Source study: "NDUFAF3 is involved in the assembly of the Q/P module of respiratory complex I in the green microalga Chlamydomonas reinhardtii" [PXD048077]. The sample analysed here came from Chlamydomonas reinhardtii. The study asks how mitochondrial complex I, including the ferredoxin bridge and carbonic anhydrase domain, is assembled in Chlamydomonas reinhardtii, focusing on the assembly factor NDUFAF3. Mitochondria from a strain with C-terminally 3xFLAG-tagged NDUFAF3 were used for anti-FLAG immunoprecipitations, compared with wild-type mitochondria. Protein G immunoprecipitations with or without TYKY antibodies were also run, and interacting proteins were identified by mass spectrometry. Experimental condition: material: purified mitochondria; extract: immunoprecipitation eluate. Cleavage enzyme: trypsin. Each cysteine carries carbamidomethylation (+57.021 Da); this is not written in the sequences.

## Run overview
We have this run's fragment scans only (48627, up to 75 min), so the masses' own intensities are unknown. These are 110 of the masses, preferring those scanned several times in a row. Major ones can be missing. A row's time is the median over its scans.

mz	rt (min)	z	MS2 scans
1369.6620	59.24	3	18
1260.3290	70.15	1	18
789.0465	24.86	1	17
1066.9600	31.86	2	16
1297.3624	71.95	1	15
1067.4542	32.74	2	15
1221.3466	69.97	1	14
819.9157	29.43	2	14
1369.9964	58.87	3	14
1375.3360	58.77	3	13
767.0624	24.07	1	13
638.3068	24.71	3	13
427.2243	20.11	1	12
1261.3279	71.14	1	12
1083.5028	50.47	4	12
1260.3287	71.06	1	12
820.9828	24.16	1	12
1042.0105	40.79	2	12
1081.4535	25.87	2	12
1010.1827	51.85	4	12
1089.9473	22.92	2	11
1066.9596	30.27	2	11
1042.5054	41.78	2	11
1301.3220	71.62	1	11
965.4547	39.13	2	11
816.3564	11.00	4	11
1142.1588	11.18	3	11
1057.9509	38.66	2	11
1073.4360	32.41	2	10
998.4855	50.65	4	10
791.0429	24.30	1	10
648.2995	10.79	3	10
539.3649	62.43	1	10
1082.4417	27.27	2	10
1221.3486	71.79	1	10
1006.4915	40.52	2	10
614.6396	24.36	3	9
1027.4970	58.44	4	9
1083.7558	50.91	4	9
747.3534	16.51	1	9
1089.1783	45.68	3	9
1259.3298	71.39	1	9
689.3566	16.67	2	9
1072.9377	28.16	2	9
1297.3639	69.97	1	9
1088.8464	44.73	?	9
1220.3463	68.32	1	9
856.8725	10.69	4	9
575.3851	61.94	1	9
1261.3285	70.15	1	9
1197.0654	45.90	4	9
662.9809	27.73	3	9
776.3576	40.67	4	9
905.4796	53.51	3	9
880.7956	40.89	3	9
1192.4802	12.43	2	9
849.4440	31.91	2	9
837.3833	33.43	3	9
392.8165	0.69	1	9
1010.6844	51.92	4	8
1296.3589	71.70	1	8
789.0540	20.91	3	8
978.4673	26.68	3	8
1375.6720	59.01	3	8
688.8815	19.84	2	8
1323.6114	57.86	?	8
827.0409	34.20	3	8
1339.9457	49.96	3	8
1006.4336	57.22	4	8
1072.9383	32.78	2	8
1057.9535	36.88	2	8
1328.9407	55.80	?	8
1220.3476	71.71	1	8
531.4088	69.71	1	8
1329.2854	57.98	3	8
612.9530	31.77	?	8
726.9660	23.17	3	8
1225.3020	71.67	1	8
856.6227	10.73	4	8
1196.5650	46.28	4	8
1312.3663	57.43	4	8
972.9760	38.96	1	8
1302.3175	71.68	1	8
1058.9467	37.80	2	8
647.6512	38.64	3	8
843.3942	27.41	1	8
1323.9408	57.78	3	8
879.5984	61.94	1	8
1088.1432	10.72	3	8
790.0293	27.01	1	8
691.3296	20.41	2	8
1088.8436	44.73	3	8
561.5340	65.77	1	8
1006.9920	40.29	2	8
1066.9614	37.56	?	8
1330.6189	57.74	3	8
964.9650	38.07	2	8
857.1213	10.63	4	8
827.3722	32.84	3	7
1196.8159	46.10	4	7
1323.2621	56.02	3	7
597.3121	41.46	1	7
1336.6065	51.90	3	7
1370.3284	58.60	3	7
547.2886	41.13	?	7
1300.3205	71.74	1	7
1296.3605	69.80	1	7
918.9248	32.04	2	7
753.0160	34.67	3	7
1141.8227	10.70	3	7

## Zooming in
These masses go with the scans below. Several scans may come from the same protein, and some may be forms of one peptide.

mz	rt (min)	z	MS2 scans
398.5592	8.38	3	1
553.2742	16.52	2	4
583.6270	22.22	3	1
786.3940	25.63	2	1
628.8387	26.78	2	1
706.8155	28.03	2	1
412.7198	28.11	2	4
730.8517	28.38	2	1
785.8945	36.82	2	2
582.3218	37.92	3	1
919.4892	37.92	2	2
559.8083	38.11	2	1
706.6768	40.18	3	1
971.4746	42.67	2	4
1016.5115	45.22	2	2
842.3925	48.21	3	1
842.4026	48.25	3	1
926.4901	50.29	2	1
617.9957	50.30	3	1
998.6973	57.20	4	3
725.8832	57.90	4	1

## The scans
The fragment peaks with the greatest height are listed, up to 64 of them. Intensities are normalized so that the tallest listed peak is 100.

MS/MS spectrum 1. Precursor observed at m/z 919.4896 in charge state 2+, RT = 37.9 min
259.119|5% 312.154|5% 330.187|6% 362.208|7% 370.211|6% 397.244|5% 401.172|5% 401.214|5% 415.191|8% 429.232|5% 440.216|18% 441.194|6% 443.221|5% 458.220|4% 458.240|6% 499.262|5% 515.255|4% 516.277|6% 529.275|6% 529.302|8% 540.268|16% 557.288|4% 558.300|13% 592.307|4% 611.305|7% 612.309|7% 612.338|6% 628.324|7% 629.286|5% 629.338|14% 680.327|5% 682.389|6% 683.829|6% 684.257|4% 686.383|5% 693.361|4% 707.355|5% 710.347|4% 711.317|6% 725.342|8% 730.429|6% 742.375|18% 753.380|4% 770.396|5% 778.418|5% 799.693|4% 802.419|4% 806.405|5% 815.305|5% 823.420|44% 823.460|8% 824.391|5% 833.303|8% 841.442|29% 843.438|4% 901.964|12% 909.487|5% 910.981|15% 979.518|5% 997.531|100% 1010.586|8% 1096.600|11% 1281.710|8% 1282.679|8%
Best match: QTLDVANVPVDSVVEPR [90%]
Explained peaks:
312.15 → PVD internal
401.21 → y3
429.23 → TLDV internal
440.22 → b4-H2O
441.19 → b4-NH3
458.22 → b4
499.26 → y9++
540.27 → b5-NH3
557.29 → b5
611.31 → b6-NH3
628.32 → b6
686.38 → y6
725.34 → b7-NH3
742.38 → b7
823.42 → b8-H2O
841.44 → b8
910.98 → p-NH3++
979.52 → y9-H2O
997.53 → y9
1096.60 → y10

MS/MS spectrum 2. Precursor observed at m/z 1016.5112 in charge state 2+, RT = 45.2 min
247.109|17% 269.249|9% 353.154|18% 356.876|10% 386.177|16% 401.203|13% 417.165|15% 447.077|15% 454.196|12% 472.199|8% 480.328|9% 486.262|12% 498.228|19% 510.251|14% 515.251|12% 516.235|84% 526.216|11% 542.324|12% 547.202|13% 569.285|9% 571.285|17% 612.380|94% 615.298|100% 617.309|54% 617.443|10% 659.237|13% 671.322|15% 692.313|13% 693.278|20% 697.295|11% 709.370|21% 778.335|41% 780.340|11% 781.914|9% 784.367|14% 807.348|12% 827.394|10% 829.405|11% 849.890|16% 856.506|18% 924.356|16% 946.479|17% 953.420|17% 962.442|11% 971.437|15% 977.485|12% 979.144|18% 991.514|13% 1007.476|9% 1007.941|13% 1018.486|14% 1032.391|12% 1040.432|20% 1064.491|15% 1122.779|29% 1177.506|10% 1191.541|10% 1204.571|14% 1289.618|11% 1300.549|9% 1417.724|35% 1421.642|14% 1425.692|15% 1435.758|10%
Best match: TAVEDVPEGDYMLPLGVAR [90%]
Explained peaks:
401.20 → b4
498.23 → b5-H2O
516.24 → b5
612.38 → y6
615.30 → b6
709.37 → y13++
856.51 → y8
1417.72 → y13

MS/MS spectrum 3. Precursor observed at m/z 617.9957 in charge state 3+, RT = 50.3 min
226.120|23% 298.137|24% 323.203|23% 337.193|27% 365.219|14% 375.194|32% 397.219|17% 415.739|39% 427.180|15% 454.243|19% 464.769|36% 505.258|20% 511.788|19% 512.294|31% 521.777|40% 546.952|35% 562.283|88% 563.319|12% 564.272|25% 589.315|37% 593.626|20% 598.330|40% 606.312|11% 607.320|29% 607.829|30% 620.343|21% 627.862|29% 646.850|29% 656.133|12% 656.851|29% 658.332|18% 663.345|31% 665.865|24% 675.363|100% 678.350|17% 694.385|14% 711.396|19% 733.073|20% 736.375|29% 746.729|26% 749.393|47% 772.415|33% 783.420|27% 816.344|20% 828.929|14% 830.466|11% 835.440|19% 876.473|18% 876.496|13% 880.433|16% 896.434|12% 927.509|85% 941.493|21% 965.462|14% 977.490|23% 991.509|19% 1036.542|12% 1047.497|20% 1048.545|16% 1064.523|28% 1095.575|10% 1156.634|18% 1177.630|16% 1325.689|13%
Best match: VPPAPSAELDSLLGGCLR [90%]
Explained peaks:
365.22 → b4
505.26 → y4
562.28 → y5
620.34 → b7
658.33 → y6-NH3
675.36 → y6
749.39 → b8
977.49 → b10
1036.54 → a11
1064.52 → b11
1177.63 → b12

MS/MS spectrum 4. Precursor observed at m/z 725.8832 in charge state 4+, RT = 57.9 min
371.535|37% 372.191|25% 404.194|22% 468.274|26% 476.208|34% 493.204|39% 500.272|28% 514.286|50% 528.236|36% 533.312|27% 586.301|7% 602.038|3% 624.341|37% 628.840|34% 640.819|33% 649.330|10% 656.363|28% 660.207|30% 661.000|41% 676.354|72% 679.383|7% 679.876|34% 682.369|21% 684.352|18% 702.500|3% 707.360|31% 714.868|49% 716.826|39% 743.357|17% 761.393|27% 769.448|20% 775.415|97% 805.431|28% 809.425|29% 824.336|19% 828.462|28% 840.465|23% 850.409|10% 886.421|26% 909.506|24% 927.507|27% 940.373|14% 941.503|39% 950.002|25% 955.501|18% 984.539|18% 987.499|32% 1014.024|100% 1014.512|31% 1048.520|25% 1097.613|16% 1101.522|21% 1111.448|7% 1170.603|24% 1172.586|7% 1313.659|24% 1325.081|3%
Best match: KPTLESLSADELEELKNEVVSEVVDK [90%]
Explained peaks:
372.19 → KNE internal
500.27 → EELK internal
586.30 → b11++
656.36 → b6
676.35 → y6
679.88 → y12++
707.36 → b13++
769.45 → b7
775.42 → y7
909.51 → b9-H2O
927.51 → b9
987.50 → y17++
1014.02 → b18++
1014.51 → y18-NH3++

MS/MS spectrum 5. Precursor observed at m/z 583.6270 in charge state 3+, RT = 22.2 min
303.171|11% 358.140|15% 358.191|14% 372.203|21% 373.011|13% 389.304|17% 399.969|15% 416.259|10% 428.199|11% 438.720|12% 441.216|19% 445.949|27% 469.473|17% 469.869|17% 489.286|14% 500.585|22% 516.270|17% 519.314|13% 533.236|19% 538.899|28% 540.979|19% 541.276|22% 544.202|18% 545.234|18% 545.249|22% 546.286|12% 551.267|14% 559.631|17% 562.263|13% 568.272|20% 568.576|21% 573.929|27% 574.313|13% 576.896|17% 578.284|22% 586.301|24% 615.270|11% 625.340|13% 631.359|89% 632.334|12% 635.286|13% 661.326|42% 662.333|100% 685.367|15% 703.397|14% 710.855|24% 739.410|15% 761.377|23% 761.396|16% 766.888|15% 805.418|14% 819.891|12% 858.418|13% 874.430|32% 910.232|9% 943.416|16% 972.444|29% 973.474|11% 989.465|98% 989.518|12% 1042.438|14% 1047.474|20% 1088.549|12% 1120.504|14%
Best match: DKFGNVVDGDANTIQR [90%]
Explained peaks:
416.26 → y3
545.23 → b5-NH3
562.26 → b5
631.36 → y5
661.33 → b6
685.37 → y6-NH3
874.43 → y8
972.44 → y9-NH3
989.47 → y9
1047.47 → b10
1088.55 → y10

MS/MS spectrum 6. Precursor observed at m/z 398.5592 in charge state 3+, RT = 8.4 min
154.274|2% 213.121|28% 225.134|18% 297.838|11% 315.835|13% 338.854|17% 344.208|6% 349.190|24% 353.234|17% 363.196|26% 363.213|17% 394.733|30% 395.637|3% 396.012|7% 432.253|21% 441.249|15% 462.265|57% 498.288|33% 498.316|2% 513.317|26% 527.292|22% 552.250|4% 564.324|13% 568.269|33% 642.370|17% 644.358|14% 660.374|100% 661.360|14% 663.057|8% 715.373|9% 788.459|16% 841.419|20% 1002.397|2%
Best match: YNKKPTVTSR [90%]
Explained peaks:
363.20 → y3
394.73 → y7++
462.27 → y4
715.37 → b6-NH3
788.46 → y7

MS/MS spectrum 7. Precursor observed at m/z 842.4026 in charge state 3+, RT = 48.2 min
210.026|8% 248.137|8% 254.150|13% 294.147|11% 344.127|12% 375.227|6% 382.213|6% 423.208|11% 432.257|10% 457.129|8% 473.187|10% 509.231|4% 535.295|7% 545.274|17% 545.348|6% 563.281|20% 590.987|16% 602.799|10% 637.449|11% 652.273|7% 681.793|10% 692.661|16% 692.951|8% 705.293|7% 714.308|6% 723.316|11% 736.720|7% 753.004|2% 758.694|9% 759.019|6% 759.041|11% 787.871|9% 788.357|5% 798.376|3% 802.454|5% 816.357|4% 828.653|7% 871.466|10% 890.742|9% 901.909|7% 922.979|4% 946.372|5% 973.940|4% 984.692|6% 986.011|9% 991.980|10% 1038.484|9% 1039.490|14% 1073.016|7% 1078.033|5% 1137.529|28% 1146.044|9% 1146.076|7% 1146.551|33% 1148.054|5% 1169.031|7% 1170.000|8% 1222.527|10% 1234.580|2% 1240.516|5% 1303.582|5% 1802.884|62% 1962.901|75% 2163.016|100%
Best match: AYQSLCPSEWVESWQELREK [99%]
Explained peaks:
432.26 → y3
545.27 → b5-H2O
545.35 → y4
563.28 → b5
602.80 → y9++
705.29 → b6-H2O
723.32 → b6
802.45 → y6
1038.48 → y16++
1073.02 → y17-H2O++
1137.53 → y18-NH3++
1146.04 → y18++
1222.53 → b10
1303.58 → b11-H2O
1802.88 → y14
1962.90 → y15
2163.02 → y17

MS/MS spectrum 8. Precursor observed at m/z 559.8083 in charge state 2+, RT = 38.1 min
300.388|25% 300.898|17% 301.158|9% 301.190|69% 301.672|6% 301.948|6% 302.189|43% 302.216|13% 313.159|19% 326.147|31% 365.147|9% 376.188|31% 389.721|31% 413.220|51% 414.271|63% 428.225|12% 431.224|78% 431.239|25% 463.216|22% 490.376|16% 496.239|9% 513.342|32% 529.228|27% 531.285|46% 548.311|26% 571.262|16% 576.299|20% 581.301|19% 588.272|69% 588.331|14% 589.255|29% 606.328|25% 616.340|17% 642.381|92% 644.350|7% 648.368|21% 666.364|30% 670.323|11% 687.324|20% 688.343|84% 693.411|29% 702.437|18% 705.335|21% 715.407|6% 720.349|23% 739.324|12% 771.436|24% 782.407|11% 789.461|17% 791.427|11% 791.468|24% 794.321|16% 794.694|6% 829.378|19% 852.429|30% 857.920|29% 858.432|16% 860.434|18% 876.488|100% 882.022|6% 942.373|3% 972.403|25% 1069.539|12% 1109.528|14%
Best match: ELSFEVLPGK [99%]
Explained peaks:
301.19 → y3
376.19 → FEV internal
414.27 → y4
513.34 → y5
588.27 → b5-H2O
642.38 → y6
687.32 → b6-H2O
705.34 → b6
771.44 → y7-H2O
789.46 → y7
876.49 → y8

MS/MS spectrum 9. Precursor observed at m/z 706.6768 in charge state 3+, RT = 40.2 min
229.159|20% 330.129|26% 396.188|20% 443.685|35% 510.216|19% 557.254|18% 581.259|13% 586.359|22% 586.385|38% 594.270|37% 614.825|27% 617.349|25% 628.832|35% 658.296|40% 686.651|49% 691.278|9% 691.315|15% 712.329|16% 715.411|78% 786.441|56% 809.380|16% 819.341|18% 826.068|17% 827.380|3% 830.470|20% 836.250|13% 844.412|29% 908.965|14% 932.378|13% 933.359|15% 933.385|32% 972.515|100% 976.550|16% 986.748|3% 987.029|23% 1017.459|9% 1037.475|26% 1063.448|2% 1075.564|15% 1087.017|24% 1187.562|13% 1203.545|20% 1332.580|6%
Best match: (+42.01)-METREENLTGEAEQVLAR [90%]
Explained peaks:
330.13 → EAE internal
586.36 → y5
715.41 → y6
786.44 → y7
932.38 → b7
972.52 → y9
1203.55 → b10
1332.58 → b11

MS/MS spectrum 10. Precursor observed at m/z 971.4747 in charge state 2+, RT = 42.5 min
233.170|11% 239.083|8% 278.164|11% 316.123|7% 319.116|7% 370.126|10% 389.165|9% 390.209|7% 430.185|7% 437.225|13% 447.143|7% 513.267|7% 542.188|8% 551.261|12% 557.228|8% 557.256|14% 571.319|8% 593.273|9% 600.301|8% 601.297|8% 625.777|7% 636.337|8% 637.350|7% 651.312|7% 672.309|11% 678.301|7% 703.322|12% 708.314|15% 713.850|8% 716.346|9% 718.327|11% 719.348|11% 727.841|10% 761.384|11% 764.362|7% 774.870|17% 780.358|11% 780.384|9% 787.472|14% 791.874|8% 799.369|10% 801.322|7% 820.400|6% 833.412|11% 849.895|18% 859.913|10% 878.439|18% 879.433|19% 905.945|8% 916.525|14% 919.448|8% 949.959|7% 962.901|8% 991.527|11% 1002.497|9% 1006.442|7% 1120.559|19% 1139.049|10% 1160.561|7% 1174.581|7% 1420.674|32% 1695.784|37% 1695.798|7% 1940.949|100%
Best match: TSAEPANPEEEAVSLIER [90%]
Explained peaks:
389.17 → b4
557.26 → b6
636.34 → y11++
787.47 → y7
833.41 → y15-NH3++
916.53 → y8
1174.58 → y10

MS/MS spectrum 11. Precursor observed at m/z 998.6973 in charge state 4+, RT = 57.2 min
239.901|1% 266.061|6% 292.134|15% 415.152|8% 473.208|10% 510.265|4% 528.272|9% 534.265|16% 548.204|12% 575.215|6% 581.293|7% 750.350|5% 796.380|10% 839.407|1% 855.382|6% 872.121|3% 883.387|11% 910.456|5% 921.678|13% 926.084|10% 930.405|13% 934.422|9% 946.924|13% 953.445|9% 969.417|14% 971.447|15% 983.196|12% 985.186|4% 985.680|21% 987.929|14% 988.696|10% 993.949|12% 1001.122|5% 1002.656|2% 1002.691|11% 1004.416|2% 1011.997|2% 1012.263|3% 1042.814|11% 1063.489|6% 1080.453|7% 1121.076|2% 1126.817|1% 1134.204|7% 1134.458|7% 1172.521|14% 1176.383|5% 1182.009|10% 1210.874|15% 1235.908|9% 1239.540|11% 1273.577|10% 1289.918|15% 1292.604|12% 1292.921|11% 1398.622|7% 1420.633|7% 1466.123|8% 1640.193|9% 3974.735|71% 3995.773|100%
Best match: none found

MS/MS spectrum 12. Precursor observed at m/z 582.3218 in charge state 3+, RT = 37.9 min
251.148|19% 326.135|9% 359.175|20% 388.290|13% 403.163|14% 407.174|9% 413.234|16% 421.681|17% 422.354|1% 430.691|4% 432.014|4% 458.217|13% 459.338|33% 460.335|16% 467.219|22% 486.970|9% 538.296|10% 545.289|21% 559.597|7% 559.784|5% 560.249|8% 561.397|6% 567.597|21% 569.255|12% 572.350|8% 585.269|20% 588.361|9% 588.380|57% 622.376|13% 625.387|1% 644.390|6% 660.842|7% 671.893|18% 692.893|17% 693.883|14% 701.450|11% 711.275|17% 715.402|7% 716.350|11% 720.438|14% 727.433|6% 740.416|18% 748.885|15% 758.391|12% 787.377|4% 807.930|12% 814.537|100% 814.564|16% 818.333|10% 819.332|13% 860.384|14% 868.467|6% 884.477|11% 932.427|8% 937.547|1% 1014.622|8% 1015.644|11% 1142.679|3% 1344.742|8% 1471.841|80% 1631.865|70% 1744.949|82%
Best match: LCEVTQEALLEAIKK [99%]
Explained peaks:
388.29 → y3
403.16 → b3
459.34 → y4
585.27 → b5-H2O
588.38 → y5
622.38 → y11++
671.89 → y12++
701.45 → y6
807.93 → y14-NH3++
814.54 → y7
860.38 → b7
1014.62 → y9
1142.68 → y10
1471.84 → y13
1631.87 → y14
1744.95 → p

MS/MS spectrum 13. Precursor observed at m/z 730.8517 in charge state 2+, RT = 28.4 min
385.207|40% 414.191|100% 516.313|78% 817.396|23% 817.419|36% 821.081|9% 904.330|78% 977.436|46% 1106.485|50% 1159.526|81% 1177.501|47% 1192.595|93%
Best match: ALVAECGDELEVR [90%]
Explained peaks:
516.31 → y4
817.40 → y7
977.44 → y8
1106.49 → y9
1159.53 → y10-H2O
1177.50 → y10

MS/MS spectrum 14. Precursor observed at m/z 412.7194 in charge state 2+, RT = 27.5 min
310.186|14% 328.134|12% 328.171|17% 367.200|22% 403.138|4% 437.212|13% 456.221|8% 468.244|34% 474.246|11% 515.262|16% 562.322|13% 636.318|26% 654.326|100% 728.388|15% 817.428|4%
Best match: GLWTGKY [99%]
Explained peaks:
367.20 → y3
468.24 → y4
515.26 → b5
636.32 → y5-H2O
654.33 → y5

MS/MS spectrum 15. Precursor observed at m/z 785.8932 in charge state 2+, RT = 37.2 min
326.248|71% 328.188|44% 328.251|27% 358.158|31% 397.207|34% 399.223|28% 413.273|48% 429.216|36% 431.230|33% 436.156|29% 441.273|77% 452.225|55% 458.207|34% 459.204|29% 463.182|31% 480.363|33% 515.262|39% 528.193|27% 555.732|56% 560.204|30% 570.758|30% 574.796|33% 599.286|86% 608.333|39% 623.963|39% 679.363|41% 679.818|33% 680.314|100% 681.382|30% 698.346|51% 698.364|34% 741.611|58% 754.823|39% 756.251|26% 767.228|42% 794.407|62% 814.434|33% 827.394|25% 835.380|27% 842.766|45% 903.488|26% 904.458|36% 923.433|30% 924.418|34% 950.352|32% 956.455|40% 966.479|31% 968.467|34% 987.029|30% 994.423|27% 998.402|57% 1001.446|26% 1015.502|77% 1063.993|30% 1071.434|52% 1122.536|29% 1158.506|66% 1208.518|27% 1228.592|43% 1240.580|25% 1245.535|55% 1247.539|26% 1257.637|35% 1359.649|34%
Best match: LVLSSDEEVFGGYR [98%]
Explained peaks:
326.25 → b3
358.16 → EEV internal
413.27 → b4
452.23 → y4
570.76 → y10-H2O++
599.29 → y5
679.82 → y12++
698.36 → y6
827.39 → y7
956.46 → y8
1158.51 → y10
1245.54 → y11

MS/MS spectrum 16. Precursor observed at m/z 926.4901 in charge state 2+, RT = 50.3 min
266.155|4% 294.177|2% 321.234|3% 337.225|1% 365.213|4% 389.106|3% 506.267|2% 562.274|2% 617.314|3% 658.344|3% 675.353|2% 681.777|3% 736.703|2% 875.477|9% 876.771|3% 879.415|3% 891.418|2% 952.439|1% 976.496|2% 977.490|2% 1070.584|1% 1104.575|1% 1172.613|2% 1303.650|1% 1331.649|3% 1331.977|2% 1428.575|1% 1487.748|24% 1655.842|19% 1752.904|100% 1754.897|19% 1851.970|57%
The same neutral mass as scan 3, in a different charge state and at about the same time. Shared peaks include that scan's b4, b10, y5 and y6.
Best match: VPPAPSAELDSLLGGCLR [90%]
Explained peaks:
294.18 → b3
365.21 → b4
562.27 → y5
658.34 → y6-NH3
675.35 → y6
875.48 → y8
977.49 → b10
1303.65 → y12
1487.75 → y14
1655.84 → y16
1752.90 → y17

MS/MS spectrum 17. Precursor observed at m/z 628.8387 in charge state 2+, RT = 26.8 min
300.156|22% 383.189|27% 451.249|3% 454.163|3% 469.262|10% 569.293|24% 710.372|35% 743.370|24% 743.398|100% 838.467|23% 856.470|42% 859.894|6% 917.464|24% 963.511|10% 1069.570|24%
Best match: VAETLPADALEK [80%]
Explained peaks:
300.16 → b3
383.19 → b4-H2O
743.40 → y7
838.47 → y8-H2O
856.47 → y8
963.51 → b10-H2O

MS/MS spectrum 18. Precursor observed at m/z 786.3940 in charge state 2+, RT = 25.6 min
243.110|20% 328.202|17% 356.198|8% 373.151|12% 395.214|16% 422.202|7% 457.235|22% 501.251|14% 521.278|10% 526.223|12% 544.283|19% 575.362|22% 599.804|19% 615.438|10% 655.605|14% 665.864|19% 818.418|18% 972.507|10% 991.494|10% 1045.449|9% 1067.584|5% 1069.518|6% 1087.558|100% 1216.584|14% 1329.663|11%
Best match: GNALEPATYTEHLR [90%]
Explained peaks:
243.11 → b3
328.20 → a4
356.20 → b4
544.28 → y9++
599.80 → y10-H2O++
818.42 → y6
1087.56 → y9

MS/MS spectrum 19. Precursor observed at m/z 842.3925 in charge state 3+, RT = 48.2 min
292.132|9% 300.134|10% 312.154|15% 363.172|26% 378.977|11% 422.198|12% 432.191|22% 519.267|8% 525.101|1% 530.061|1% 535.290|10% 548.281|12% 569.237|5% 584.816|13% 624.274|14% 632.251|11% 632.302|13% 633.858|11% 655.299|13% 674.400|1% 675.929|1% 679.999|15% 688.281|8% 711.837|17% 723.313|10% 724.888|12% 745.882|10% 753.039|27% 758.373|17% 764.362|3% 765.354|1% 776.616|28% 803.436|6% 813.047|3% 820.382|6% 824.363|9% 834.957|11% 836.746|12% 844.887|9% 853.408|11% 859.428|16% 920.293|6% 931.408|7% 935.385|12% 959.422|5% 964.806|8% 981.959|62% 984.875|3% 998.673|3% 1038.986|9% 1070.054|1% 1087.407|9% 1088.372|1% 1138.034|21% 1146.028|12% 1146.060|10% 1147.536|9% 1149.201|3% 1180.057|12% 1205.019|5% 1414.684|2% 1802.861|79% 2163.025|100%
Same precursor as scan 7 and at about the same time. The peaks in common include that scan's b6, y14, y17 and y18++.
Best match: AYQSLCPSEWVESWQELREK [90%]
Explained peaks:
292.13 → YQ internal
363.17 → b3
432.19 → b4-H2O
723.31 → b6
764.36 → y18+++
820.38 → b7
844.89 → y13-NH3++
853.41 → y13++
981.96 → y15++
1146.03 → y18++
1802.86 → y14
2163.03 → y17

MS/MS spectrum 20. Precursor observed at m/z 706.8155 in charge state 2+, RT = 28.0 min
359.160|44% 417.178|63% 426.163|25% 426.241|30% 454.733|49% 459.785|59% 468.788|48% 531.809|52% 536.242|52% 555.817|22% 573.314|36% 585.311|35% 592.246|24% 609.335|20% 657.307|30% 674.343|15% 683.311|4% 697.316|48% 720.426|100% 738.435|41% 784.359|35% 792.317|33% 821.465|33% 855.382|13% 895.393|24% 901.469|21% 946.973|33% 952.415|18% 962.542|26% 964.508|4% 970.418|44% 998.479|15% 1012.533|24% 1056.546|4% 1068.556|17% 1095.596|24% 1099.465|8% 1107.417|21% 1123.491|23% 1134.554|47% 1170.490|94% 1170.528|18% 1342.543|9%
Best match: ELAEDATFEMEK [99%]
Explained peaks:
536.24 → y4
683.31 → y5
784.36 → y6
855.38 → y7
952.42 → y8-H2O
970.42 → y8
1099.47 → y9
1170.49 → y10

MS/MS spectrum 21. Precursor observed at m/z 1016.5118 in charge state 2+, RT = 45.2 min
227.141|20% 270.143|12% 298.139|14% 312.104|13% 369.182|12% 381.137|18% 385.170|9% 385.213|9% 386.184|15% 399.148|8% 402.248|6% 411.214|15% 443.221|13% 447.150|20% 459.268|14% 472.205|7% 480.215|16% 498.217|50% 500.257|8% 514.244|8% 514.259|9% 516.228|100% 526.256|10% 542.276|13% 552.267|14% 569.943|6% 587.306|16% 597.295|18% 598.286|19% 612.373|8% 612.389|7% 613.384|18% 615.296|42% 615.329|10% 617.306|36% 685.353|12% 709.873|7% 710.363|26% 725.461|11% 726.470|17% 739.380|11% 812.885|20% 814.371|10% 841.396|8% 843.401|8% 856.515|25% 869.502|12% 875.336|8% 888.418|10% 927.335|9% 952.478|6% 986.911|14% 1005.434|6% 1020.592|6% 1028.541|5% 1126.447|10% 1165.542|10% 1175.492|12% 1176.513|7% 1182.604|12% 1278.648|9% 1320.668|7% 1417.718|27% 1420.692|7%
The same precursor as scan 2 and at about the same time. Shared peaks include scan 2's b5, b6, y6, y8 and y13.
Best match: TAVEDVPEGDYMLPLGVAR [90%]
Explained peaks:
385.21 → y4-NH3
402.25 → y4
498.22 → b5-H2O
516.23 → b5
587.31 → y11-H2O++
597.30 → b6-H2O
612.39 → y6
615.30 → b6
725.46 → y7
841.40 → b8
856.52 → y8
1176.51 → b11
1320.67 → y12
1417.72 → y13

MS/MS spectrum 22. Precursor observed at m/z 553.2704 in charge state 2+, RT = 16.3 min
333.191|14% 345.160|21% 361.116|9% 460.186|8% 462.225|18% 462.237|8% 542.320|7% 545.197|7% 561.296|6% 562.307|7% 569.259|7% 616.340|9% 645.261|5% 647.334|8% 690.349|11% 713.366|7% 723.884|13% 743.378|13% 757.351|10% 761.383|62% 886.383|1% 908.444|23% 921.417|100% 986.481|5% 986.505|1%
Best match: ALCAEVEASR [99%]
Explained peaks:
333.19 → y3
345.16 → b3
460.19 → CAEV internal
462.23 → y4
561.30 → y5
690.35 → y6
743.38 → y7-H2O
761.38 → y7
921.42 → y8

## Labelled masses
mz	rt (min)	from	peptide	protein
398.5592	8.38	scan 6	YNKKPTVTSR	Histone H2B.3 (P54346) (or a close relative)
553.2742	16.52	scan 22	ALCAEVEASR	ABC transporter domain-containing protein (A0A2K3CWL4)
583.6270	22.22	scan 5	DKFGNVVDGDANTIQR	Tim44-like domain-containing protein (A0A2K3CTI6)
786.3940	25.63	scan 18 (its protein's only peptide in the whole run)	GNALEPATYTEHLR	NAD-dependent epimerase/dehydratase domain-containing protein (A0A2K3DZJ9) (rests on one peptide)
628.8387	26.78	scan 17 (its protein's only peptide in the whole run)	VAETLPADALEK (uncertain)	NAD(P)H dehydrogenase (quinone) (A8I0H0), if the peptide is right (rests on one peptide)
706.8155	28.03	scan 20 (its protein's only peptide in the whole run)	ELAEDATFEMEK	Uncharacterized protein (A8JH29) (rests on one peptide)
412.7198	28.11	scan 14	GLWTGKY	Uncharacterized protein (A8IN92)
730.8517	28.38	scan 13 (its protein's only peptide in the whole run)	ALVAECGDELEVR	Helicase C-terminal domain-containing protein (A0A2K3DND5) (rests on one peptide)
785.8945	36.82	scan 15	LVLSSDEEVFGGYR	1,4-alpha-glucan branching enzyme (A0A2K3DAR1)
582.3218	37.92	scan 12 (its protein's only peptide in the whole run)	LCEVTQEALLEAIKK	Methionine aminopeptidase (A8J8C1) (rests on one peptide)
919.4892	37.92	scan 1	QTLDVANVPVDSVVEPR	1,4-alpha-glucan branching enzyme (A0A2K3DAR1)
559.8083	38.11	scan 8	ELSFEVLPGK	ABC transporter domain-containing protein (A0A2K3CWL4)
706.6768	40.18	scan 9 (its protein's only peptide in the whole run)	(+42.01)-METREENLTGEAEQVLAR	Uncharacterized protein (A0A2K3DE33) (rests on one peptide)
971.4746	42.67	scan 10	TSAEPANPEEEAVSLIER	CFAP46
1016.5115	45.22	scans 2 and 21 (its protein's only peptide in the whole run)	TAVEDVPEGDYMLPLGVAR	3-methyl-2-oxobutanoate dehydrogenase (2-methylpropanoyl-transferring) (A0A2K3DRM7) (rests on one peptide)
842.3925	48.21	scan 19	AYQSLCPSEWVESWQELREK	Uncharacterized protein (A8IN92)
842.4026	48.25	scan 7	AYQSLCPSEWVESWQELREK	Uncharacterized protein (A8IN92)
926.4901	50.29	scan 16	VPPAPSAELDSLLGGCLR	ABC transporter domain-containing protein (A0A2K3CWL4)
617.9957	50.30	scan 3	VPPAPSAELDSLLGGCLR	ABC transporter domain-containing protein (A0A2K3CWL4)
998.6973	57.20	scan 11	unknown	-
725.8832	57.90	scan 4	KPTLESLSADELEELKNEVVSEVVDK	Uncharacterized protein (A8IN92)

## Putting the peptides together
- Scans 1 and 15: 2 peptides of 1,4-alpha-glucan branching enzyme (CHLRE_10g444700v5, A0A2K3DAR1). These scans cover residues 52-68 and 788-801 of its 868 residues.
- Scans 3, 8, 16 and 22: 3 peptides of ABC transporter domain-containing protein (CHLRE_15g637761v5, A0A2K3CWL4). These scans cover residues 50-59, 508-517 and 602-619 of its 786 residues.
- Scans 4, 7, 14 and 19: 3 peptides of Uncharacterized protein (CHLRE_06g304350v5, A8IN92). These scans cover residues 35-60 and 122-148 of its 148 residues.